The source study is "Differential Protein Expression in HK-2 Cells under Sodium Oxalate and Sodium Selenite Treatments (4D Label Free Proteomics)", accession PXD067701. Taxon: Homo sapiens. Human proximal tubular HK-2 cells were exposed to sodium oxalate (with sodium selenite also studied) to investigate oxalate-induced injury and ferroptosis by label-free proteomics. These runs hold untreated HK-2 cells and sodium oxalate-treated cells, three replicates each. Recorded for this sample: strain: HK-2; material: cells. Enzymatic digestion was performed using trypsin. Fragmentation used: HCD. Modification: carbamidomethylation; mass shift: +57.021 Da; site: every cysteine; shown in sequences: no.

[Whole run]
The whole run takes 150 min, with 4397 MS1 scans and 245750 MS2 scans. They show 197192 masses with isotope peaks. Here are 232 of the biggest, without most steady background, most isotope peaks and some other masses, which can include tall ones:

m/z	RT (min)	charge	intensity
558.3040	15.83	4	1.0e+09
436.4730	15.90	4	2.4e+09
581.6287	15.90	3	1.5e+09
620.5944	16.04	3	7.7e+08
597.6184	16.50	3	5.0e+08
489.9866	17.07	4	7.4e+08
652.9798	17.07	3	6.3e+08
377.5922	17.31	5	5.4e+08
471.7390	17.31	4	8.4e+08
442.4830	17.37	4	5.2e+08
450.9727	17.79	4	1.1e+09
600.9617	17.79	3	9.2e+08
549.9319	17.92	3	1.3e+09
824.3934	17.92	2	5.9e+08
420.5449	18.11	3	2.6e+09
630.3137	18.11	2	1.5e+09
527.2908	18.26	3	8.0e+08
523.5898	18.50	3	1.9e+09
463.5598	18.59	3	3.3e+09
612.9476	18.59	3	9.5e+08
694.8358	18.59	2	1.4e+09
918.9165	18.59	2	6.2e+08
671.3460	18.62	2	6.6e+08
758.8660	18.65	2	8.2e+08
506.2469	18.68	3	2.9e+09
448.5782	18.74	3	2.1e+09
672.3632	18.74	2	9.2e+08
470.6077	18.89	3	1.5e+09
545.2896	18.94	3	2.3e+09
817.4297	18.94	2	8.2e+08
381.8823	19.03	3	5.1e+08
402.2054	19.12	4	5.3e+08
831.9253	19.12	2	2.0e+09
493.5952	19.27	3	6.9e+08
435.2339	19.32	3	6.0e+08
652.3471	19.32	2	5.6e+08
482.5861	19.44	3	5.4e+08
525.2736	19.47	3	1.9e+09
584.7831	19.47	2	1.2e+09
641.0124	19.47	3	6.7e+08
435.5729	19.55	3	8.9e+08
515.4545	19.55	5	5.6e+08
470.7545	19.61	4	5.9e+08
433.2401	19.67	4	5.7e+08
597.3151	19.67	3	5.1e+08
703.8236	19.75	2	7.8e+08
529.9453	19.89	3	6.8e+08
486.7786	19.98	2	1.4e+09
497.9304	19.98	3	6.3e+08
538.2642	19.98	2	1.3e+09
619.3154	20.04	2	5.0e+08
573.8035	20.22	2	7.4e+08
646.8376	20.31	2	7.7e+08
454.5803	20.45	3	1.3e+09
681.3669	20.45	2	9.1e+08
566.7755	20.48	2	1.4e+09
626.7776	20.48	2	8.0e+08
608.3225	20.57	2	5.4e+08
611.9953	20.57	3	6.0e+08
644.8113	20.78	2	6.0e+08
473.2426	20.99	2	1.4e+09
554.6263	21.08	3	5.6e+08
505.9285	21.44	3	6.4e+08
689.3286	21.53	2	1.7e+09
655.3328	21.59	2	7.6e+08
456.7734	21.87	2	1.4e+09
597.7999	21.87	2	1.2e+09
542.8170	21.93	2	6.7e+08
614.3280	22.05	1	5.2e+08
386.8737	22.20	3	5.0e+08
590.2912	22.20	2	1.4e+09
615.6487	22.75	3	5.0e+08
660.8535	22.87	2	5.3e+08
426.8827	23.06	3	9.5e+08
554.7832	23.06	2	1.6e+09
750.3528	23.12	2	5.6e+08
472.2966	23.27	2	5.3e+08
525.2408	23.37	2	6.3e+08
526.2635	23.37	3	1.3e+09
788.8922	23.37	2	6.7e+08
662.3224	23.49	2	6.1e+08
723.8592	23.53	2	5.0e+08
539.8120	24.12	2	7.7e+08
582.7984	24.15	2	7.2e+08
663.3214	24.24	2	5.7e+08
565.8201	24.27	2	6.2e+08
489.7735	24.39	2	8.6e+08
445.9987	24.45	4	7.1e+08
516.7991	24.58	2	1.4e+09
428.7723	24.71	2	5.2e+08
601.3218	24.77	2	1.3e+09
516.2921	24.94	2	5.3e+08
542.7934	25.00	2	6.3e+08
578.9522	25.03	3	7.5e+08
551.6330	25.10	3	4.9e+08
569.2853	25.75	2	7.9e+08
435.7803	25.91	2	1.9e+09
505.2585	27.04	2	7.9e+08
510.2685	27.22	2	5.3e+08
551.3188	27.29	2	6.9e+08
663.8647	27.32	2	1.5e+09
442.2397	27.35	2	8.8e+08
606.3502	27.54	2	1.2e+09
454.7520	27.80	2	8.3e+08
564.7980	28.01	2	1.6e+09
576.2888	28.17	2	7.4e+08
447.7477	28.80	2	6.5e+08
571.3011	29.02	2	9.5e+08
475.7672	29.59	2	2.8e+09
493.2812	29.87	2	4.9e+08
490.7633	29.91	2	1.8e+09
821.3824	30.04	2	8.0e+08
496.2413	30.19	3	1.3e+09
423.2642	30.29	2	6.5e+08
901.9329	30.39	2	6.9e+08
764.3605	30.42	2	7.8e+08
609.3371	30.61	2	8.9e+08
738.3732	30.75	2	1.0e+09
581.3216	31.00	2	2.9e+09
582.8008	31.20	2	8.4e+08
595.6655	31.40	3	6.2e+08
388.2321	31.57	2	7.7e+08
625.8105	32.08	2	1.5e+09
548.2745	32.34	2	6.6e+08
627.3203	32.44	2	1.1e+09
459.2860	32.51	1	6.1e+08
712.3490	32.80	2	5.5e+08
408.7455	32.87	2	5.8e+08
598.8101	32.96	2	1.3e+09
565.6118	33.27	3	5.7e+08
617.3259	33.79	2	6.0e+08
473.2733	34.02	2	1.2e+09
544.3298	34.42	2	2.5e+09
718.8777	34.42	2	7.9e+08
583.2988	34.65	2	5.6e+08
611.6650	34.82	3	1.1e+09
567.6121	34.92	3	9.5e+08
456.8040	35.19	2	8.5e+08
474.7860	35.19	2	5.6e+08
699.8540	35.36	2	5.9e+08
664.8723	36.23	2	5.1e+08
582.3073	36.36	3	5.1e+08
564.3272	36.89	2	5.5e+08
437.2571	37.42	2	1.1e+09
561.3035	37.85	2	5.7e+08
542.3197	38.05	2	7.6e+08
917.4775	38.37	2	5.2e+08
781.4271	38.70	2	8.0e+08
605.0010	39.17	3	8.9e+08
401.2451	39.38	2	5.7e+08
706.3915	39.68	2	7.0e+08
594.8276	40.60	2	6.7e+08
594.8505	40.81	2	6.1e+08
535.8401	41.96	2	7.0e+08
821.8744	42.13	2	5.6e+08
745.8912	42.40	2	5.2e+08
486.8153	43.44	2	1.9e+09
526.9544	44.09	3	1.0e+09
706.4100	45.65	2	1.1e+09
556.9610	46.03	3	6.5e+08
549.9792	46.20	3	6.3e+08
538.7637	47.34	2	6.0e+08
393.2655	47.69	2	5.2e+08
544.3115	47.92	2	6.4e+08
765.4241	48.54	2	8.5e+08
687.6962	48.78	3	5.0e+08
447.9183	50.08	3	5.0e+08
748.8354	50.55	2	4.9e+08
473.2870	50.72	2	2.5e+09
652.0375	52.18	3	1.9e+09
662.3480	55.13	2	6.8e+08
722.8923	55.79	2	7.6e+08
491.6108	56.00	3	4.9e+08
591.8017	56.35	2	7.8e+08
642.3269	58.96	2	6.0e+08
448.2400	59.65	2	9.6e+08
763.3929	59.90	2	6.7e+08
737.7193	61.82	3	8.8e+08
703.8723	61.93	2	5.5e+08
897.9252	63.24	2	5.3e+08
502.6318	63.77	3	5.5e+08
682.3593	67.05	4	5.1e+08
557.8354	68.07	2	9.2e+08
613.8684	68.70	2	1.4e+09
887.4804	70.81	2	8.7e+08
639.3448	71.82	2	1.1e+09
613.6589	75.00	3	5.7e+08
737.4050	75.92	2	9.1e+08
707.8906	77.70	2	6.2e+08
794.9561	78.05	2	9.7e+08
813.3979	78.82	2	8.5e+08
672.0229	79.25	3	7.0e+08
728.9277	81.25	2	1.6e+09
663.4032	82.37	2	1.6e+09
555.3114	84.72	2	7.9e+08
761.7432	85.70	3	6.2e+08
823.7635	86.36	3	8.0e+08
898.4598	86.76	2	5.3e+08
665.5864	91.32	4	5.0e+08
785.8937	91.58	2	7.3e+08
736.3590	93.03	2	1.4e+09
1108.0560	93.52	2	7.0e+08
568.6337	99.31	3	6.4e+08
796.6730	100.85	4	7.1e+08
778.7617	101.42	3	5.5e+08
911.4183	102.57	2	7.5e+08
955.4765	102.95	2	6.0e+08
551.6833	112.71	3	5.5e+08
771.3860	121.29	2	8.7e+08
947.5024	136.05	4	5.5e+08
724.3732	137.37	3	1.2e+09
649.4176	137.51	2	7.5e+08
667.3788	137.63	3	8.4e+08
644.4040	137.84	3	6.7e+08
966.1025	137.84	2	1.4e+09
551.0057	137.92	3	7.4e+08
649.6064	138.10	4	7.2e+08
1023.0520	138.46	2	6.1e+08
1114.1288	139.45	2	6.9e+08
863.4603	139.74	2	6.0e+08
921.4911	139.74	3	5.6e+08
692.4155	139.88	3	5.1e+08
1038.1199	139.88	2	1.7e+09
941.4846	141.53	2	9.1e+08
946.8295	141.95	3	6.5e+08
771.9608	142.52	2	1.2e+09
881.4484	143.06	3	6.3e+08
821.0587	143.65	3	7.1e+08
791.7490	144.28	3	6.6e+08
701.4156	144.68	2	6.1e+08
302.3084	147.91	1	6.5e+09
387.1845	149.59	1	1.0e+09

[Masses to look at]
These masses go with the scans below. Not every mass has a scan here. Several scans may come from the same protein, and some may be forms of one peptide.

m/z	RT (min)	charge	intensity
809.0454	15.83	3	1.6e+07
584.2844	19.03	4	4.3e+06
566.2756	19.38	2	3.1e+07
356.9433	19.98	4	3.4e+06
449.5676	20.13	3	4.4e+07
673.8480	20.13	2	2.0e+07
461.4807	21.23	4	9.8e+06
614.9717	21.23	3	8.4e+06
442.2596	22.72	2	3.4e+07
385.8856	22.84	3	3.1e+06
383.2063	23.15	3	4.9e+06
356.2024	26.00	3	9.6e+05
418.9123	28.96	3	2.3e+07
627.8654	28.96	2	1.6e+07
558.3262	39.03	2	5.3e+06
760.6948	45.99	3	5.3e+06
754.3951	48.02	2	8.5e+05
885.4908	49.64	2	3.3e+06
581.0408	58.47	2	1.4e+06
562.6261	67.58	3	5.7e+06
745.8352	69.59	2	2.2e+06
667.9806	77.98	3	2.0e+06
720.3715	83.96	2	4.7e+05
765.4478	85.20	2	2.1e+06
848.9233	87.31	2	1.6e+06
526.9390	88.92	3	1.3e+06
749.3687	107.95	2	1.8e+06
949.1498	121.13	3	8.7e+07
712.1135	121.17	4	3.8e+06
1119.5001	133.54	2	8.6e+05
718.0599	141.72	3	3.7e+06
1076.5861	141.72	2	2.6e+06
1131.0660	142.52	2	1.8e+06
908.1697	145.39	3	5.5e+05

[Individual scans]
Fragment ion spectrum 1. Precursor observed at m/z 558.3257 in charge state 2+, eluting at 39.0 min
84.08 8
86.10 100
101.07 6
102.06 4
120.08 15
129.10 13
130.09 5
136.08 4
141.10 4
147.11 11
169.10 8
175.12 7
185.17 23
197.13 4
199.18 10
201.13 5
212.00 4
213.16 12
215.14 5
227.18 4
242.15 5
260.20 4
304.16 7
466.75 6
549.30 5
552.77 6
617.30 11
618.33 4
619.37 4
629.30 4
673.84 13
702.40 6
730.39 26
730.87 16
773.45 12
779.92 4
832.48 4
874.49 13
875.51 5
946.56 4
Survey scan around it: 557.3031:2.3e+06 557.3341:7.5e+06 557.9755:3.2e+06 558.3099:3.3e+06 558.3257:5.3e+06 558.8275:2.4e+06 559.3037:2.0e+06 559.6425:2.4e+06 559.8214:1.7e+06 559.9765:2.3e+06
Peaks accounted for: 147.11 (y1), 260.20 (y2), 702.40 (y6), 773.45 (y7), 874.49 (y8), 242.15 (b3), 129.10 (y1-H2O), 130.09 (y1-NH3), 101.07 (a2), 84.08 (imm. K-NH3), 86.10 (imm. L/I), 102.06 (imm. E)
Candidate: GALTAEEIALK
Reliability: fair, 80%
Source protein: KRR1 small subunit processome component homolog (KRR1, Q13601), if the peptide is right

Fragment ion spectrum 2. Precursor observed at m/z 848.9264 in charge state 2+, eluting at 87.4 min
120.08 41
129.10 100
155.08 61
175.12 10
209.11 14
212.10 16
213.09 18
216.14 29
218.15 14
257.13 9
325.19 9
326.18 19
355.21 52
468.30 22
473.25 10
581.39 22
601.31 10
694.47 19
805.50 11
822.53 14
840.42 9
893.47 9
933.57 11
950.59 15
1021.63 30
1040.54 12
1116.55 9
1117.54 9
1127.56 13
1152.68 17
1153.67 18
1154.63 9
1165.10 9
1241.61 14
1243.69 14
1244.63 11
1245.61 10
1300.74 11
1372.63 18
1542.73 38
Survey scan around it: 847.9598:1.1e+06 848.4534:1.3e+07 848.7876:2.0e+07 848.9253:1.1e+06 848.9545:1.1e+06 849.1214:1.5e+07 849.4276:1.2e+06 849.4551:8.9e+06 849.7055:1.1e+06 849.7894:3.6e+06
Peaks accounted for: 175.12 (y1), 120.08 (imm. F)
Candidate: QEITFTDVSEQLMR
Reliability: tentative, 60%
Source protein: Zinc finger protein 148 (ZNF148, Q9UQR1), if the peptide is right

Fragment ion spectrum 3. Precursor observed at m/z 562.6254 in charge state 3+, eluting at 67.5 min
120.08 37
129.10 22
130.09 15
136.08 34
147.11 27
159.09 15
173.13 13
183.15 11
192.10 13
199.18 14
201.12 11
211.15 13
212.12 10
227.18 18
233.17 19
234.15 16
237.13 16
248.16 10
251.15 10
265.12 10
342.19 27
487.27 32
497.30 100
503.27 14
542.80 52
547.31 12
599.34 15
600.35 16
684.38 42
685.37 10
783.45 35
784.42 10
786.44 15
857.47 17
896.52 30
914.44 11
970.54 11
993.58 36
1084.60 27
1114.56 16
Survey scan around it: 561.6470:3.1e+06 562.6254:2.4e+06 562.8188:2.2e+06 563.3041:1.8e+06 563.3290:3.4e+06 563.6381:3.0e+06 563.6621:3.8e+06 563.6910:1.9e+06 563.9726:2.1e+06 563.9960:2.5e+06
Peaks accounted for: 487.27 (y4), 600.35 (y5), 786.44 (y6), 857.47 (y7), 120.08 (imm. F), 159.09 (imm. W)
Candidate: DSQFTHLAWINTPR
Reliability: good, 90%
Source protein: Peroxiredoxin-4 (PRDX4, Q13162) (or a close relative)

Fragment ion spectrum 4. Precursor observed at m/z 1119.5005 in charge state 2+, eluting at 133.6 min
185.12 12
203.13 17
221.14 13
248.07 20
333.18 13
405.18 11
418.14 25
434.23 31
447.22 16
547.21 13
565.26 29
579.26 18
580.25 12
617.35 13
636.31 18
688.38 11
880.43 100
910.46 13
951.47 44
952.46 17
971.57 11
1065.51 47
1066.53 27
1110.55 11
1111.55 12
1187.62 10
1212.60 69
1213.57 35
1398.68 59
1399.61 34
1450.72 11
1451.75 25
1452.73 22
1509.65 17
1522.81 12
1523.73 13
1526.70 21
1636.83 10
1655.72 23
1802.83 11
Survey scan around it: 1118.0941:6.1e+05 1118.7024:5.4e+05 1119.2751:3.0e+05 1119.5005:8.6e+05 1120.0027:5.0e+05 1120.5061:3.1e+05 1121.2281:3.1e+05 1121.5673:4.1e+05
Peaks accounted for: 333.18 (y3), 434.23 (y4), 565.26 (y5), 636.31 (y6), 880.43 (y8), 951.47 (y9), 1065.51 (y10), 1212.60 (y11), 1398.68 (y12), 1526.70 (y13), 1655.72 (y14), 1802.83 (y15), 952.46 (y16^2), 248.07 (b2), 418.14 (b4-H2O)
Candidate: SCSTFEQWFNAPFAMTGEK
Reliability: firm, 99%
Source protein: SWI/SNF-related matrix-associated actin-dependent regulator of chromatin subfamily A member 4 (SMARCA4, P51532)

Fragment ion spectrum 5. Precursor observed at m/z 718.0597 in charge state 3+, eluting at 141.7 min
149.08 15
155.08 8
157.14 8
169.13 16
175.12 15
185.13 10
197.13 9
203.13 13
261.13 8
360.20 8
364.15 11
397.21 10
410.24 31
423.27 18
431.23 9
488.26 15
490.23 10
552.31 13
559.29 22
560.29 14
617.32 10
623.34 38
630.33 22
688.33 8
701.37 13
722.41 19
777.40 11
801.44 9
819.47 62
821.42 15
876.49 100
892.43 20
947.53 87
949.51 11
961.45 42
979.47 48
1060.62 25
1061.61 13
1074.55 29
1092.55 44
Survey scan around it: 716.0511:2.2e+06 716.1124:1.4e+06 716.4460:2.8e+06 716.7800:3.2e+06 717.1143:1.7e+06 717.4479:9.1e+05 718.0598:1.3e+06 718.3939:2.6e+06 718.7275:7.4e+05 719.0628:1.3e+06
Peaks accounted for: 423.27 (y3), 552.31 (y4), 623.34 (y5), 722.41 (y6), 819.47 (y7), 410.24 (y7^2), 876.49 (y8), 947.53 (y9), 1060.62 (y10), 431.23 (b4), 559.29 (b5), 630.33 (b6), 777.40 (b7), 892.43 (b8), 979.47 (b9), 1092.55 (b10), 961.45 (b9-H2O), 1074.55 (b10-H2O), 155.08 (internal GP), 169.13 (internal PV-CO), 197.13 (internal PV), 261.13 (internal PY), 360.20 (internal PYV), 364.15 (internal AEY), 397.21 (internal PVAE), 488.26 (internal PYVQ)
Candidate: APYVQAFDSLLAGPVAEYLK
Reliability: firm, 98%
Source protein: Adenylyl cyclase-associated protein 1 (CAP1, Q01518)

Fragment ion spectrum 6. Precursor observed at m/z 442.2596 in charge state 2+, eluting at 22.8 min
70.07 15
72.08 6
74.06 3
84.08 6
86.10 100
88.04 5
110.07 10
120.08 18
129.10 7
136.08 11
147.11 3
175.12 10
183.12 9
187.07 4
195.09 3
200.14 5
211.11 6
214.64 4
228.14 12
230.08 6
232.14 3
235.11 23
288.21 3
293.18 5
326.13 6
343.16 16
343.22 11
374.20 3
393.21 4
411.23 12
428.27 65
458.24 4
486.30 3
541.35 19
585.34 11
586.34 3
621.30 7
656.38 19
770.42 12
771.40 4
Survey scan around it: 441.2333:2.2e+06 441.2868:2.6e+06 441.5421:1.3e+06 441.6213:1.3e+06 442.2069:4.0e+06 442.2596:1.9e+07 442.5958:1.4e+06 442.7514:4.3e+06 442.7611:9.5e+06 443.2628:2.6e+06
Peaks accounted for: 175.12 (y1), 232.14 (y2), 428.27 (y4), 214.64 (y4^2), 541.35 (y5), 656.38 (y6), 770.42 (y7), 228.14 (b2), 343.16 (b3), 411.23 (y4-NH3), 211.11 (b2-NH3), 200.14 (a2), 230.08 (internal ND), 70.07 (imm. P), 72.08 (imm. V), 86.10 (imm. L/I), 88.04 (imm. D)
Candidate: LNDLPVGR
Reliability: firm, 99%
Source protein: Peroxiredoxin-4 (PRDX4, Q13162)

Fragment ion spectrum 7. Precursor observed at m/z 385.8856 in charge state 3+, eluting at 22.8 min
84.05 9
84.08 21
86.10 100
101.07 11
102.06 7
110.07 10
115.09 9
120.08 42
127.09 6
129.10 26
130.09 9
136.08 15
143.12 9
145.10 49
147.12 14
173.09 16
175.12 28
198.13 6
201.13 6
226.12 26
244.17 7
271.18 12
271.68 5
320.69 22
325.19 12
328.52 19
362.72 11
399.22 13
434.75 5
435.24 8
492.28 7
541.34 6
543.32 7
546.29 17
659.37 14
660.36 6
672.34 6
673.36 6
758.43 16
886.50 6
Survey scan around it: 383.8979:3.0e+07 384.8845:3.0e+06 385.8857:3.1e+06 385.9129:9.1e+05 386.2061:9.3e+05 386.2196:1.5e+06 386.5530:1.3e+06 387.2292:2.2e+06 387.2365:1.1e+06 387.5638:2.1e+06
Peaks accounted for: 175.12 (y1), 399.22 (y3), 546.29 (y4), 659.37 (y5), 758.43 (y6), 886.50 (y7), 492.28 (y8^2), 328.52 (y8^3), 173.09 (b2), 434.75 (y7-H2O^2), 435.24 (y7-NH3^2), 145.10 (a2), 325.19 (internal PQV), 84.05 (imm. Q-NH3), 86.10 (imm. L/I), 101.07 (imm. Q), 110.07 (imm. H), 120.08 (imm. F)
Candidate: TAPQVLFSHR
Reliability: firm, 99%
Source protein: Actin-related protein 2/3 complex subunit 2 (ARPC2, O15144)

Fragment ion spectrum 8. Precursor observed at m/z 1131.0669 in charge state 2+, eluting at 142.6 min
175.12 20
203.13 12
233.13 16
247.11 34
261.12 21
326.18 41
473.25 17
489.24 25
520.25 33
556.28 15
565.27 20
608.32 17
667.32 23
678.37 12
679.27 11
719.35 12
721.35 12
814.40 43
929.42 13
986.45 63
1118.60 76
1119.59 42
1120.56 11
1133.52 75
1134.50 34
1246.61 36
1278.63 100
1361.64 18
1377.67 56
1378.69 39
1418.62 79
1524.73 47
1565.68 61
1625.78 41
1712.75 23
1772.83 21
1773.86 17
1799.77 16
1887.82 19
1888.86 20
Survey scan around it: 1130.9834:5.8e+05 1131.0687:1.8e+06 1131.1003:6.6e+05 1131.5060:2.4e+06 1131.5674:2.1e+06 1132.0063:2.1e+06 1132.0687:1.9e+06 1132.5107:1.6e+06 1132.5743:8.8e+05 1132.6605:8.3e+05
Peaks accounted for: 175.12 (y1), 565.27 (y5), 678.37 (y6), 1118.60 (y10), 1278.63 (y11), 1377.67 (y12), 1524.73 (y13), 1625.78 (y14), 1772.83 (y15), 261.12 (b2), 489.24 (b4), 719.35 (b6-H2O), 233.13 (a2), 326.18 (internal PLD), 473.25 (internal PLDF)
Candidate: YPLDFTFVCPTEIIAFGDR
Reliability: firm, 99%
Source protein: Peroxiredoxin-4 (PRDX4, Q13162)

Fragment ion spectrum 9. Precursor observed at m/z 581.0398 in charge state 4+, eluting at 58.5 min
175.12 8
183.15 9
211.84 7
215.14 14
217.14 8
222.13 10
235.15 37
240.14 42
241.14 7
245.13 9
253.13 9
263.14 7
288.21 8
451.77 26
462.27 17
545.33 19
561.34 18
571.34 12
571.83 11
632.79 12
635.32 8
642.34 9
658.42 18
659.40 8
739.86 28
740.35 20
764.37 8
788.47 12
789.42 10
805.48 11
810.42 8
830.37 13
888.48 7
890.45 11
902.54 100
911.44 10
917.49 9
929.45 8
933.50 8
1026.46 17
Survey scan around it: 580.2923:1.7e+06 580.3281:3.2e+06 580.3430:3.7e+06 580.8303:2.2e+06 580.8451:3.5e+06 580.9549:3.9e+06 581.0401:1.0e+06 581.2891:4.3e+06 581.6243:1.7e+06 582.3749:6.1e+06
Peaks accounted for: none made
Candidate: no reliable match

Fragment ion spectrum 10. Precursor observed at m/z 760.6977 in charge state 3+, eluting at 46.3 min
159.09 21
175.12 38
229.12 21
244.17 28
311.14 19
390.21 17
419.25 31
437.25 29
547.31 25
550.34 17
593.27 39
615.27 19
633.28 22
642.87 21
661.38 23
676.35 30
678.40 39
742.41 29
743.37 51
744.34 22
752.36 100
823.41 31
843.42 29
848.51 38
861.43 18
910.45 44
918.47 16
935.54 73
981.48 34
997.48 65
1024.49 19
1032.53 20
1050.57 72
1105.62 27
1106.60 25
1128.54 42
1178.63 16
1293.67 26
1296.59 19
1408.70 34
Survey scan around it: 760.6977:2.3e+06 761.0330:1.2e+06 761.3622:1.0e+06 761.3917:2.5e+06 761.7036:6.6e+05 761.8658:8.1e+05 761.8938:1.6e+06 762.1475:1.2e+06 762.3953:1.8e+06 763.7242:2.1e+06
Peaks accounted for: 175.12 (y1), 419.25 (y3), 547.31 (y4), 676.35 (y5), 823.41 (y6), 910.45 (y7), 997.48 (y8), 1128.54 (y9), 861.43 (b8), 1024.49 (b9), 311.14 (b3-H2O), 843.42 (b8-H2O)
Candidate: EAQPVHQAYQMSSFEQPFR
Reliability: firm, 99%
Source protein: Zinc finger protein 148 (ZNF148, Q9UQR1)

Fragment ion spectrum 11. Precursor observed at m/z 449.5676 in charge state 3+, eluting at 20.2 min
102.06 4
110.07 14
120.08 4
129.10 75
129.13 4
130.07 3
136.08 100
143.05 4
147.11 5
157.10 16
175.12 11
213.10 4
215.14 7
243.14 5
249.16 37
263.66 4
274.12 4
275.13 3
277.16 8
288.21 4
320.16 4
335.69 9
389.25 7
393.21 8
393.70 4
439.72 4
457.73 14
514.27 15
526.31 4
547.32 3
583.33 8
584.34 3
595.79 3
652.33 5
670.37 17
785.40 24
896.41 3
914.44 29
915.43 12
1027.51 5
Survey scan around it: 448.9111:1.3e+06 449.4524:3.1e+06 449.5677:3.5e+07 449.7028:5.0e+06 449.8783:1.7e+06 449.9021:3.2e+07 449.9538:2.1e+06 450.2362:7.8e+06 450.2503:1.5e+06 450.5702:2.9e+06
Peaks accounted for: 175.12 (y1), 288.21 (y2), 389.25 (y3), 526.31 (y4), 263.66 (y4^2), 583.33 (y5), 670.37 (y6), 335.69 (y6^2), 785.40 (y7), 393.21 (y7^2), 914.44 (y8), 457.73 (y8^2), 1027.51 (y9), 514.27 (y9^2), 595.79 (y10^2), 157.10 (b2), 320.16 (b3), 896.41 (y8-H2O), 129.10 (a2), 215.14 (internal TL), 243.14 (internal LE), 249.16 (internal YL-CO), 277.16 (internal YL), 102.06 (imm. E), 110.07 (imm. H), 136.08 (imm. Y)
Candidate: GVYLEDSGHTLR
Reliability: firm, 99%
Source protein: Peroxiredoxin-4 (PRDX4, Q13162)

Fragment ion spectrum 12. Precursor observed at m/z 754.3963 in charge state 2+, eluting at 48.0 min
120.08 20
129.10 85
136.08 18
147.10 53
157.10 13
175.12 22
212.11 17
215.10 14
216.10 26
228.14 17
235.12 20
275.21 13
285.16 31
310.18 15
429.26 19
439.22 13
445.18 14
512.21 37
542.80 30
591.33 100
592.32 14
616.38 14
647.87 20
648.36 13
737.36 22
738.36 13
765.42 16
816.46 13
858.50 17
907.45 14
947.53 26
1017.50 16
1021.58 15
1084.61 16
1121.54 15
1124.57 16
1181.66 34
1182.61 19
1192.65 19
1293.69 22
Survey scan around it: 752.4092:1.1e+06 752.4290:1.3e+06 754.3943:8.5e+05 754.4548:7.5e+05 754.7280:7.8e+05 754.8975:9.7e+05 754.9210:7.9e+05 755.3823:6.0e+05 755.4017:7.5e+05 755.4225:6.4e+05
Peaks accounted for: 1124.57 (y9), 157.10 (b2), 285.16 (b3), 738.36 (b7-NH3), 129.10 (a2), 136.08 (imm. Y)
Candidate: GVQVEEIYDLQSK
Reliability: tentative, 55%
Source protein: Ubiquitin carboxyl-terminal hydrolase BAP1 (BAP1, Q92560), if the peptide is right

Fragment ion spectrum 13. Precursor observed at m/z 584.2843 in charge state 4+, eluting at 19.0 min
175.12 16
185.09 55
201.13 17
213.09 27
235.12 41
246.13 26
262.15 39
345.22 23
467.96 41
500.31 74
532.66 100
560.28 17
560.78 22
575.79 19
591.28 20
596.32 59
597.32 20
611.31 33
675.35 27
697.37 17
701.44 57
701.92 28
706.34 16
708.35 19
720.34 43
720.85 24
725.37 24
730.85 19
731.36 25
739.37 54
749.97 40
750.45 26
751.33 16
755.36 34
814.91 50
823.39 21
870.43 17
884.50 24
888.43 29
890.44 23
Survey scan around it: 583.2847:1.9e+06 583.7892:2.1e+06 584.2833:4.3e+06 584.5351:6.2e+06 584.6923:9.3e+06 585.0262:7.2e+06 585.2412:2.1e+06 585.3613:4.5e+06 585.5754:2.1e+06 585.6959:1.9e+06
Peaks accounted for: 596.32 (y6), 725.37 (y7), 888.43 (y8), 814.91 (y15^2), 213.09 (b2), 201.13 (y2-NH3), 185.09 (a2)
Candidate: DPAGMPHPETGKDLYEPSHGAK
Reliability: tentative, 60%
Source protein: Bifunctional 3'-phosphoadenosine 5'-phosphosulfate synthase 1 (PAPSS1, O43252), if the peptide is right

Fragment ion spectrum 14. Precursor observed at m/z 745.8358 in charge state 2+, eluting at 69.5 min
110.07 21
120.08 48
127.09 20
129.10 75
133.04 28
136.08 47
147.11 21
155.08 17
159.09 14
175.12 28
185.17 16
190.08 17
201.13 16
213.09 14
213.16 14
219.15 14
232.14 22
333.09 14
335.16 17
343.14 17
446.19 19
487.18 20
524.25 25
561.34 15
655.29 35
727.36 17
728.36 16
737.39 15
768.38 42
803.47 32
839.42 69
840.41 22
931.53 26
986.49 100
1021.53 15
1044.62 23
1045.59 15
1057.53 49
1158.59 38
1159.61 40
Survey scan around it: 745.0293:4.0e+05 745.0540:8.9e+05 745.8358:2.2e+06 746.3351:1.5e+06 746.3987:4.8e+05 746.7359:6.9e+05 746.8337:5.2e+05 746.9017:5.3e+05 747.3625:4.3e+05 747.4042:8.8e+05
Peaks accounted for: 175.12 (y1), 232.14 (y2), 524.25 (y4), 655.29 (y5), 768.38 (y6), 839.42 (y7), 986.49 (y8), 1057.53 (y9), 1158.59 (y10), 333.09 (b3), 120.08 (imm. F), 133.04 (imm. C(cam)), 136.08 (imm. Y)
Candidate: DGCTAFALMYEGR
Reliability: firm, 99%
Source protein: Bifunctional 3'-phosphoadenosine 5'-phosphosulfate synthase 1 (PAPSS1, O43252)

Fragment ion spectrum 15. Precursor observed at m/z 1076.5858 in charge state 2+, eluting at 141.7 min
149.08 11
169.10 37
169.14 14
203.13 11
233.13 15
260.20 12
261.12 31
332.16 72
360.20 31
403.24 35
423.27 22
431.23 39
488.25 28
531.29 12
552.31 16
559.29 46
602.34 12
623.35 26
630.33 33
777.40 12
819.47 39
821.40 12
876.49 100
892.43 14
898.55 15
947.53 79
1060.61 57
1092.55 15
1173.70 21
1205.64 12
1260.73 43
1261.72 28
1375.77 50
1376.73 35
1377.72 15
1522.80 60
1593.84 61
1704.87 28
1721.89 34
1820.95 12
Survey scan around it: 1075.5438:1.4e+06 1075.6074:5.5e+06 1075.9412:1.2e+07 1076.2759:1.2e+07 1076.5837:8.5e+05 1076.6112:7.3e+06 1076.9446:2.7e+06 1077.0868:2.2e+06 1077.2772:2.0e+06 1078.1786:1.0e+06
The same neutral mass as scan 5, at another charge and at about the same time. Recurring here: that scan's b10, y3, y4, y5, y7, y8, y9 and y10.
Peaks accounted for: 260.20 (y2), 423.27 (y3), 552.31 (y4), 623.35 (y5), 819.47 (y7), 876.49 (y8), 947.53 (y9), 1060.61 (y10), 1173.70 (y11), 1260.73 (y12), 1375.77 (y13), 1522.80 (y14), 1593.84 (y15), 169.10 (b2), 332.16 (b3), 431.23 (b4), 559.29 (b5), 630.33 (b6), 777.40 (b7), 892.43 (b8), 1092.55 (b10), 1205.64 (b11), 1704.87 (y16-NH3), 403.24 (a4), 602.34 (a6), 233.13 (internal PY-CO), 261.12 (internal PY), 360.20 (internal PYV), 488.25 (internal PYVQ)
Candidate: APYVQAFDSLLAGPVAEYLK
Reliability: firm, 99%
Source protein: Adenylyl cyclase-associated protein 1 (CAP1, Q01518)

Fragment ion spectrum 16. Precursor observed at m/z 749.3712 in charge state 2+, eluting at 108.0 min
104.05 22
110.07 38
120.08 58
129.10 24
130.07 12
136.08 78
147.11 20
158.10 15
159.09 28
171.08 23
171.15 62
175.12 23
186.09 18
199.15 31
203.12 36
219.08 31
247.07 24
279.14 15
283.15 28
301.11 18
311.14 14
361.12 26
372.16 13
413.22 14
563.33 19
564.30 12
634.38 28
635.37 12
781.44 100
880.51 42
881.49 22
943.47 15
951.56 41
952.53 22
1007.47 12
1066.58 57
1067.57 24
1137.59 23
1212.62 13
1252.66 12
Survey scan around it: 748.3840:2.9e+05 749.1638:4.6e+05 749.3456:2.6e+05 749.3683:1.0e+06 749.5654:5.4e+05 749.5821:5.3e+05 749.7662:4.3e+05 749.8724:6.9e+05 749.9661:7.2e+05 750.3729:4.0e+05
Peaks accounted for: 175.12 (y1), 563.33 (y4), 634.38 (y5), 781.44 (y6), 880.51 (y7), 951.56 (y8), 1066.58 (y9), 1137.59 (y10), 247.07 (b2), 361.12 (b3), 219.08 (a2), 186.09 (internal NA), 104.05 (imm. M), 120.08 (imm. F)
Candidate: DMNADAVFAFQLR
Reliability: firm, 99%
Source protein: Bifunctional 3'-phosphoadenosine 5'-phosphosulfate synthase 1 (PAPSS1, O43252)

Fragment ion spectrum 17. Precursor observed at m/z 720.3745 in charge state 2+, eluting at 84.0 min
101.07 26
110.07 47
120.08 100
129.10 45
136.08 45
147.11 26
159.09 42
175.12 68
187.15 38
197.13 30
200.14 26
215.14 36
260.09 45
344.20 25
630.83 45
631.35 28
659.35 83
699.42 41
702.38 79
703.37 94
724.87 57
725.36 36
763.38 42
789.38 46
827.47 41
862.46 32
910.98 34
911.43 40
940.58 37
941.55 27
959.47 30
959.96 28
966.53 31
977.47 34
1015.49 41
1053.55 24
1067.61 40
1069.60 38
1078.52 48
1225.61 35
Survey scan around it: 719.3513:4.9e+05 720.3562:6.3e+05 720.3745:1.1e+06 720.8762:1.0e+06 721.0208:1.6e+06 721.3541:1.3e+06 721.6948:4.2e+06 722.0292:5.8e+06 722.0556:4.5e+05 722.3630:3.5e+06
Peaks accounted for: 175.12 (y1), 763.38 (y6), 862.46 (y7), 977.47 (y8), 1078.52 (y9), 1225.61 (y10), 215.14 (b2), 959.47 (y8-H2O), 197.13 (b2-H2O), 344.20 (b3-H2O), 659.35 (b6-H2O), 187.15 (a2), 101.07 (imm. Q), 120.08 (imm. F)
Candidate: ITFTDVSEQLMR
Reliability: firm, 99%
Source protein: Zinc finger protein 148 (ZNF148, Q9UQR1)

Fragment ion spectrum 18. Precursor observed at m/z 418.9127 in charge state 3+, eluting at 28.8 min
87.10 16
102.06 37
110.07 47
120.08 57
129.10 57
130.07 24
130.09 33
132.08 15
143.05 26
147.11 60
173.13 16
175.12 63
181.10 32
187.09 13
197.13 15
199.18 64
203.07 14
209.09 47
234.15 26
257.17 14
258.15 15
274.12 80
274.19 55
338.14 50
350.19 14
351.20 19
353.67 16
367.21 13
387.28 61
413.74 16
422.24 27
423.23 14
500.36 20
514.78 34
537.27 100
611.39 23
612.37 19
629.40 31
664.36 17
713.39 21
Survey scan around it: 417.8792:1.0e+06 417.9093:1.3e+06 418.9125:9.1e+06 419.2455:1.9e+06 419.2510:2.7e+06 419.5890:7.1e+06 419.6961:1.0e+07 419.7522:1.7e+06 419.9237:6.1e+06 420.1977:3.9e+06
Peaks accounted for: 147.11 (y1), 234.15 (y2), 713.39 (y6), 413.74 (y7^2), 514.78 (y9^2), 129.10 (y1-H2O), 130.09 (y1-NH3), 199.18 (a2), 110.07 (imm. H)
Candidate: LLSDLTHQISK
Reliability: firm, 99%
Source protein: Peroxiredoxin-4 (PRDX4, Q13162)

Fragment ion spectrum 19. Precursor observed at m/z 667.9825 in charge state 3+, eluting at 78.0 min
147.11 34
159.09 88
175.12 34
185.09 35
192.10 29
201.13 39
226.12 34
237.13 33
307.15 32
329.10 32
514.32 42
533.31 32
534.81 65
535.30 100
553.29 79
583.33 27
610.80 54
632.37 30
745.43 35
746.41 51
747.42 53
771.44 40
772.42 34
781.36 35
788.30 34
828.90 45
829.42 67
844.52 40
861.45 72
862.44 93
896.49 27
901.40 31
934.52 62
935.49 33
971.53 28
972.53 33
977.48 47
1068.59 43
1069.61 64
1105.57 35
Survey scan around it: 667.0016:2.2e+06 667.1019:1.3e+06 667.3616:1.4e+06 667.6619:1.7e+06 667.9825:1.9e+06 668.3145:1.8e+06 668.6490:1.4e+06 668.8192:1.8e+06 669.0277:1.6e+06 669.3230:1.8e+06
Peaks accounted for: 147.11 (y1), 828.90 (y13^2), 329.10 (b3-NH3), 159.09 (imm. W)
Candidate: QGCPESLHELMNLCWK
Reliability: speculative, 35%
Source protein: Tyrosine-protein kinase Yes (YES1, P07947), if the peptide is right

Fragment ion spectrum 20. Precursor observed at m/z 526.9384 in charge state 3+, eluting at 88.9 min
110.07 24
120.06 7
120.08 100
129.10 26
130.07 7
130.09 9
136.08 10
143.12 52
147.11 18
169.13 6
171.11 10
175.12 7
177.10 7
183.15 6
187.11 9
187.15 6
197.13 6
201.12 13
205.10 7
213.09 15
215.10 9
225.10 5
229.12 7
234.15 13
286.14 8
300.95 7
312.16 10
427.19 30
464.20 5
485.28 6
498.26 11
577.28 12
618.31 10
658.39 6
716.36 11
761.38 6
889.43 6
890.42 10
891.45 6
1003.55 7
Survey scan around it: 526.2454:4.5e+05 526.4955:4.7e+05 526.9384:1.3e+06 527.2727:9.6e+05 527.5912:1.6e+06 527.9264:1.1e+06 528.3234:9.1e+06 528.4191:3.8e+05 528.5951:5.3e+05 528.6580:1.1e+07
Peaks accounted for: 147.11 (y1), 234.15 (y2), 464.20 (y4), 577.28 (y5), 1003.55 (y9), 716.36 (y13^2), 205.10 (b2), 889.43 (b8), 129.10 (y1-H2O), 130.09 (y1-NH3), 177.10 (a2), 201.12 (internal LD-CO), 225.10 (internal SH), 229.12 (internal LD), 110.07 (imm. H), 120.08 (imm. F)
Candidate: FGFSHLEALLDDSK
Reliability: firm, 99%
Source protein: Ubiquitin thioesterase OTUB1 (OTUB1, Q96FW1)

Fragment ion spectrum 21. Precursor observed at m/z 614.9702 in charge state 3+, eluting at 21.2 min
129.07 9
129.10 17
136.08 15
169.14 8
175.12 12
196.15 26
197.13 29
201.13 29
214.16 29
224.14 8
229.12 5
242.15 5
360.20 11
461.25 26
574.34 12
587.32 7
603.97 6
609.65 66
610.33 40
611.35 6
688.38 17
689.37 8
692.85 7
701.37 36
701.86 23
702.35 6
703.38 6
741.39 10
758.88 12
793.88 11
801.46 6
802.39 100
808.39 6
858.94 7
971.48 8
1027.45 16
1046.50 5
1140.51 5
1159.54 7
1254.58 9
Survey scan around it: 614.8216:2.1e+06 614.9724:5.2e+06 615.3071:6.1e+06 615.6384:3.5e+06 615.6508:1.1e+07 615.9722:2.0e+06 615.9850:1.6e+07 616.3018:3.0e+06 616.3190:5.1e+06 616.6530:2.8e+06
Peaks accounted for: 175.12 (y1), 610.33 (y6), 741.39 (y7), 1159.54 (y11), 971.48 (b9), 129.10 (a2), 136.08 (imm. Y)
Candidate: GVYQHVTGEMMGGHAIR
Reliability: tentative, 60%
Source protein: Cathepsin B (CTSB, P07858), if the peptide is right

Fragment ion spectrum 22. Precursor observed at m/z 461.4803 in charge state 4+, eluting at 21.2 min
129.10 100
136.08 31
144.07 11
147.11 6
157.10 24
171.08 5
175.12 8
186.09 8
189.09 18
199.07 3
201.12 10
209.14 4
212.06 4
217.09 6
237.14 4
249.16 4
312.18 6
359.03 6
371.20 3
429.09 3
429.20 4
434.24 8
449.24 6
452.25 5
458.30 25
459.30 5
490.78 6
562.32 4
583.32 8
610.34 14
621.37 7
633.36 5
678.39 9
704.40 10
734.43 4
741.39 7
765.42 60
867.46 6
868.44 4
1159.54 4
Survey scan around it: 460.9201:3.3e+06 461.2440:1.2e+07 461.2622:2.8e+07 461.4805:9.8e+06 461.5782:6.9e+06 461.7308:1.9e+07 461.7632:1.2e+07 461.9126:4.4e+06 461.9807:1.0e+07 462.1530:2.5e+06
Peaks accounted for: 175.12 (y1), 610.34 (y6), 741.39 (y7), 371.20 (y7^2), 1159.54 (y11), 157.10 (b2), 129.10 (a2), 201.12 (internal VT), 136.08 (imm. Y)
Candidate: GVYQHVTGEMMGGHAIR
Reliability: fair, 80%
Source protein: Cathepsin B (CTSB, P07858), if the peptide is right

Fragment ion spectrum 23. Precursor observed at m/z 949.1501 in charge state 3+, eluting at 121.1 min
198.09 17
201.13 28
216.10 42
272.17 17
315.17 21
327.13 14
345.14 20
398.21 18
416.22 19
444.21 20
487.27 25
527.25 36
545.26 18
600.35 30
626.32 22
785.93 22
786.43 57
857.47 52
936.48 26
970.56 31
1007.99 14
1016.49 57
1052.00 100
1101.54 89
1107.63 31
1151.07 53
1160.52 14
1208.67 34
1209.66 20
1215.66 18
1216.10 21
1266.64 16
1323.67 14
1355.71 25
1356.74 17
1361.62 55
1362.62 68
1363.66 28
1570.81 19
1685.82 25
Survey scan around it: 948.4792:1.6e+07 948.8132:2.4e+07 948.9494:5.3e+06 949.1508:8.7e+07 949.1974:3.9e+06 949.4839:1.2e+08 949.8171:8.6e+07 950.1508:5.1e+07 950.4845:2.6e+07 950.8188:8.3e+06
Against scan 3, this peptide measures about 1159.57 Da heavier. Recurring here: that scan's y4, y5, y6 and y7.
Peaks accounted for: 272.17 (y2), 487.27 (y4), 600.35 (y5), 786.43 (y6), 857.47 (y7), 970.56 (y8), 1107.63 (y9), 1208.67 (y10), 1355.71 (y11), 1570.81 (y13), 785.93 (y13^2), 1685.82 (y14), 936.48 (y16^2), 1016.49 (y17^2), 1052.00 (y18^2), 1101.54 (y19^2), 1151.07 (y20^2), 201.13 (b2), 315.17 (b3), 416.22 (b4), 545.26 (b5), 1362.62 (b13), 1007.99 (y17-NH3^2), 398.21 (b4-H2O), 527.25 (b5-H2O), 626.32 (b6-H2O), 198.09 (internal NT-H2O), 216.10 (internal NT), 327.13 (internal NTE-H2O), 345.14 (internal NTE), 444.21 (internal NTEV)
Candidate: SINTEVVACSVDSQFTHLAWINTPR
Reliability: firm, 99%
Source protein: Peroxiredoxin-4 (PRDX4, Q13162)

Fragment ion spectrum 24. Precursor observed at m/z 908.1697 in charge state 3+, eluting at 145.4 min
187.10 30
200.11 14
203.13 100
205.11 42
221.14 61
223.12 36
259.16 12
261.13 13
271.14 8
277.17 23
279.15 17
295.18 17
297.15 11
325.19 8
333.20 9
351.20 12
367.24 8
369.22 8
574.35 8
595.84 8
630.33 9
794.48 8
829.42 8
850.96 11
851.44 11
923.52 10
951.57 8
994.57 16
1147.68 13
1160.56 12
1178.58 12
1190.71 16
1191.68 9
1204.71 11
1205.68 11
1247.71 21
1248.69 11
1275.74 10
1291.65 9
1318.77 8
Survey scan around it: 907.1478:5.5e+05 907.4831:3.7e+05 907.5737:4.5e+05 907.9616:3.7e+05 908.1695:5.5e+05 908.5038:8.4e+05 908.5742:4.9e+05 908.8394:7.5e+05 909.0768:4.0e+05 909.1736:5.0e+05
Peaks accounted for: 794.48 (y6), 923.52 (y7), 994.57 (y8), 1190.71 (y10), 595.84 (y10^2), 1247.71 (y11), 1318.77 (y12), 200.11 (b3), 271.14 (b4), 630.33 (b7), 829.42 (b9), 1291.65 (b13), 1160.56 (b12-H2O)
Candidate: AGAAPYVQAFDSLLAGPVAEYLK[Carbamyl]ISK
Reliability: speculative, 25%
Alternative assignments: AGAAPYVQAFDSLLAGPVAEYLKISK[Carbamyl] [speculative, 10%]
Source protein: Adenylyl cyclase-associated protein 1 (CAP1, Q01518), if the peptide is right

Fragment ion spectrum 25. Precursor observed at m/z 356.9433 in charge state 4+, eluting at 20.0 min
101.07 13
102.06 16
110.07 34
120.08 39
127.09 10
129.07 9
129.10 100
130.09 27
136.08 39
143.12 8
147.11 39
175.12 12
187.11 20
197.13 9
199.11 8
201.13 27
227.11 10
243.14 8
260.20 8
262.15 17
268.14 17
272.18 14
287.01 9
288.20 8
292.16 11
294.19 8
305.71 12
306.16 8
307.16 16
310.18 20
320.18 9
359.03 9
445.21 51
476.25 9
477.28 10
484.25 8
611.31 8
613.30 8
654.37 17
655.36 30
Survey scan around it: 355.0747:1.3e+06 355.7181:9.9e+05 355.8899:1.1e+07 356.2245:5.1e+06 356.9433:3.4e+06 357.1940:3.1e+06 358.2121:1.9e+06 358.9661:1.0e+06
Peaks accounted for: 147.11 (y1), 310.18 (y2), 476.25 (y7^2), 320.18 (b2), 611.31 (b5), 306.16 (b5^2), 445.21 (b7^2), 129.10 (y1-H2O), 130.09 (y1-NH3), 110.07 (imm. H), 136.08 (imm. Y)
Candidate: YRPGHYDILYK
Reliability: firm, 99%
Source protein: Ubiquitin thioesterase OTUB1 (OTUB1, Q96FW1)

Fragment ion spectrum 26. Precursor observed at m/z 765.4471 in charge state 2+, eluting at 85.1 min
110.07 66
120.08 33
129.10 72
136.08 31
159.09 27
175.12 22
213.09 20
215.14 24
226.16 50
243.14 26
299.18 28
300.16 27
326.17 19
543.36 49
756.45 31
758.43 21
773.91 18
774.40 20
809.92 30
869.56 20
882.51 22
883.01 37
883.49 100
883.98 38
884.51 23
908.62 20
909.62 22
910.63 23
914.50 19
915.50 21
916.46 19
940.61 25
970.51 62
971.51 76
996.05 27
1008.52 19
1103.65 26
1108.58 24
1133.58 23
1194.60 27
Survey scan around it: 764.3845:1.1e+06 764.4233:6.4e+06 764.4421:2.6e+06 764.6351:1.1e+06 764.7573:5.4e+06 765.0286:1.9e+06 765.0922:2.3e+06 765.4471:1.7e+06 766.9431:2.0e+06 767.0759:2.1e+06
Peaks accounted for: 543.36 (y5), 756.45 (y7), 869.56 (y8), 1103.65 (y10), 299.18 (b3), 774.40 (b7), 129.10 (y1-H2O), 970.51 (b9-NH3), 136.08 (imm. Y)
Candidate: QGLQYALNVPISVK
Reliability: tentative, 50%
Source protein: Zinc finger protein 148 (ZNF148, Q9UQR1), if the peptide is right

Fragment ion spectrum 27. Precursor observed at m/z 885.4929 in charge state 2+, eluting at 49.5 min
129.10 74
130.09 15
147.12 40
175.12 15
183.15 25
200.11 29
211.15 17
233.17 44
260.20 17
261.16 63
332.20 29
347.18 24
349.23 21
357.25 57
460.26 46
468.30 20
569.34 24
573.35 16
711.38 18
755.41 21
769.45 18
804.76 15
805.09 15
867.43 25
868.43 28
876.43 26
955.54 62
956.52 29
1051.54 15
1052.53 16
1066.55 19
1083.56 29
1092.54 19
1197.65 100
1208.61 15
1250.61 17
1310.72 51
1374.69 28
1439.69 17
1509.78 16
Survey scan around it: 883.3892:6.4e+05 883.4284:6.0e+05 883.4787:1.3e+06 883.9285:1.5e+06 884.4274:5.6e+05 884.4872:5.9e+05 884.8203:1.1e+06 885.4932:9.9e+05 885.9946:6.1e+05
Peaks accounted for: 147.12 (y1), 260.20 (y2), 468.30 (y4), 569.34 (y5), 769.45 (y7), 955.54 (y9), 1083.56 (y10), 1197.65 (y11), 1310.72 (y12), 1509.78 (y14), 755.41 (y14^2), 261.16 (b2), 332.20 (b3), 460.26 (b4), 573.35 (b5), 129.10 (y1-H2O), 130.09 (y1-NH3), 1066.55 (y10-NH3), 711.38 (y13-NH3^2), 233.17 (a2)
Candidate: LFAQINQGESITHALK
Reliability: firm, 99%
Source protein: Adenylyl cyclase-associated protein 1 (CAP1, Q01518)

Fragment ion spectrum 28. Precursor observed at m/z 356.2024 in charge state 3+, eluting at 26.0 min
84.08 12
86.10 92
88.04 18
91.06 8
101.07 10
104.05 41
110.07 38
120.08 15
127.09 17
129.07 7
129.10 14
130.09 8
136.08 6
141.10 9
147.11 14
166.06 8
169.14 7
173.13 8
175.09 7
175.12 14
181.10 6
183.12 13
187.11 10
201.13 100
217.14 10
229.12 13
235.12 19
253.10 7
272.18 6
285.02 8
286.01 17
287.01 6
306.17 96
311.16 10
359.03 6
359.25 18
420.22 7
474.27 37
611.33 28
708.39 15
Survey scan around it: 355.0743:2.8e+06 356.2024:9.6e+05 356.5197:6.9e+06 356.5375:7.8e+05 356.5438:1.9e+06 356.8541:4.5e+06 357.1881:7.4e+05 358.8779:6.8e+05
Peaks accounted for: 147.11 (y1), 311.16 (b8^2), 129.10 (y1-H2O), 130.09 (y1-NH3), 101.07 (a2), 84.08 (imm. K-NH3), 86.10 (imm. L/I), 110.07 (imm. H)
Candidate: AGGAGGLHLWK
Reliability: speculative, 35%
Source protein: Dynein axonemal assembly factor 10 (DNAAF10, Q96MX6), if the peptide is right

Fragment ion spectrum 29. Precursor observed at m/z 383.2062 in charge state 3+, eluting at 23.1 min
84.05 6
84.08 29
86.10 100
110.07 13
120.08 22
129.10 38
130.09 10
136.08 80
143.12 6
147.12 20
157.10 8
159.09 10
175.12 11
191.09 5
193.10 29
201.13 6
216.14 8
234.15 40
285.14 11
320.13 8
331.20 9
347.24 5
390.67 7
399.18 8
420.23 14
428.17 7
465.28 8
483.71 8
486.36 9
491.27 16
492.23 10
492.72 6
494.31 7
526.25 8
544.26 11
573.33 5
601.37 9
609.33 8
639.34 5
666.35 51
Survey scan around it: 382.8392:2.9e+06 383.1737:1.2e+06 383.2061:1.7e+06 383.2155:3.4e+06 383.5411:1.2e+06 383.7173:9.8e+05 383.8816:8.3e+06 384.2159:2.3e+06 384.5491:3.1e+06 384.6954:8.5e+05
Peaks accounted for: 147.12 (y1), 234.15 (y2), 420.23 (y3), 491.27 (y4), 285.14 (b2), 544.26 (b5), 129.10 (y1-H2O), 130.09 (y1-NH3), 216.14 (y2-H2O), 526.25 (b5-H2O), 84.08 (imm. K-NH3), 86.10 (imm. L/I), 110.07 (imm. H), 120.08 (imm. F), 159.09 (imm. W)
Candidate: FHTTGLAWSK
Reliability: firm, 99%
Source protein: Adenylyl cyclase-associated protein 1 (CAP1, Q01518)

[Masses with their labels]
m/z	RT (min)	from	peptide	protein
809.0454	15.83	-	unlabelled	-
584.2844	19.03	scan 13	DPAGMPHPETGKDLYEPSHGAK (uncertain)	PAPSS1, if the peptide is right
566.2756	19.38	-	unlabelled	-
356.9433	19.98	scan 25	YRPGHYDILYK	OTUB1
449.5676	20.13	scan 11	GVYLEDSGHTLR	PRDX4
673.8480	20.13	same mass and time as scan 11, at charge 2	GVYLEDSGHTLR	PRDX4
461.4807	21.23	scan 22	GVYQHVTGEMMGGHAIR (uncertain)	CTSB, if the peptide is right
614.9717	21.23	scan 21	GVYQHVTGEMMGGHAIR (uncertain)	CTSB, if the peptide is right
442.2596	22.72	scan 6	LNDLPVGR	PRDX4
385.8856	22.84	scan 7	TAPQVLFSHR	ARPC2
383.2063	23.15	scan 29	FHTTGLAWSK	CAP1
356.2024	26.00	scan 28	AGGAGGLHLWK (only a guess)	DNAAF10, if the peptide is right
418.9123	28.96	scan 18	LLSDLTHQISK	PRDX4
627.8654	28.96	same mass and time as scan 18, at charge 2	LLSDLTHQISK	PRDX4
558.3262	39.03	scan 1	GALTAEEIALK (uncertain)	KRR1, if the peptide is right
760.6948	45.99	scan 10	EAQPVHQAYQMSSFEQPFR	ZNF148
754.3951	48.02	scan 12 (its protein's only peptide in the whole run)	GVQVEEIYDLQSK (uncertain)	BAP1, if the peptide is right (rests on one peptide)
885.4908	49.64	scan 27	LFAQINQGESITHALK	CAP1
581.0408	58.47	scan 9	unlabelled	-
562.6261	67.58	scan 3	DSQFTHLAWINTPR	PRDX4 (or a close relative)
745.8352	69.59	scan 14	DGCTAFALMYEGR	PAPSS1
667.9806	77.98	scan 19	QGCPESLHELMNLCWK (only a guess)	YES1, if the peptide is right
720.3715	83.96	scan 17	ITFTDVSEQLMR	ZNF148
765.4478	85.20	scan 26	QGLQYALNVPISVK (uncertain)	ZNF148, if the peptide is right
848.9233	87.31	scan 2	QEITFTDVSEQLMR (uncertain)	ZNF148, if the peptide is right
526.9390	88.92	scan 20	FGFSHLEALLDDSK	OTUB1
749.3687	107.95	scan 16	DMNADAVFAFQLR	PAPSS1
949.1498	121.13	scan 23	SINTEVVACSVDSQFTHLAWINTPR	PRDX4
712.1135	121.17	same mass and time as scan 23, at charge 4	SINTEVVACSVDSQFTHLAWINTPR	PRDX4
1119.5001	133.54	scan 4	SCSTFEQWFNAPFAMTGEK	SMARCA4
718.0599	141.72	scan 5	APYVQAFDSLLAGPVAEYLK	CAP1
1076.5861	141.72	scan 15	APYVQAFDSLLAGPVAEYLK	CAP1
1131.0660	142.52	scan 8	YPLDFTFVCPTEIIAFGDR	PRDX4
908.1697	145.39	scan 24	AGAAPYVQAFDSLLAGPVAEYLK[Carbamyl]ISK (only a guess)	CAP1, if the peptide is right

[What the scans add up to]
- Scans 3, 6, 8, 11, 18 and 23: 6 peptides of Peroxiredoxin-4 (PRDX4, Q13162). These scans cover residues 116-134, 140-164, 176-186, 189-200 and 216-223 of its 271 residues. 1 of the peptides could also come from a close relative.
- Scans 5, 15, 27 and 29: 3 peptides of Adenylyl cyclase-associated protein 1 (CAP1, Q01518). These scans cover residues 41-60, 200-209 and 257-272 of its 475 residues. Scan 24 may belong here too.
- Scans 10 and 17: 2 peptides of Zinc finger protein 148 (ZNF148, Q9UQR1). These scans cover residues 118-129 and 716-734 of its 794 residues. Scans 2 and 26 may belong here too.
- Scans 14 and 16: 2 peptides of Bifunctional 3'-phosphoadenosine 5'-phosphosulfate synthase 1 (PAPSS1, O43252). These scans cover residues 321-333 and 409-421 of its 624 residues. Scan 13 may belong here too.
- Scans 20 and 25: 2 peptides of Ubiquitin thioesterase OTUB1 (OTUB1, Q96FW1). These scans cover residues 96-109 and 261-271 of its 271 residues.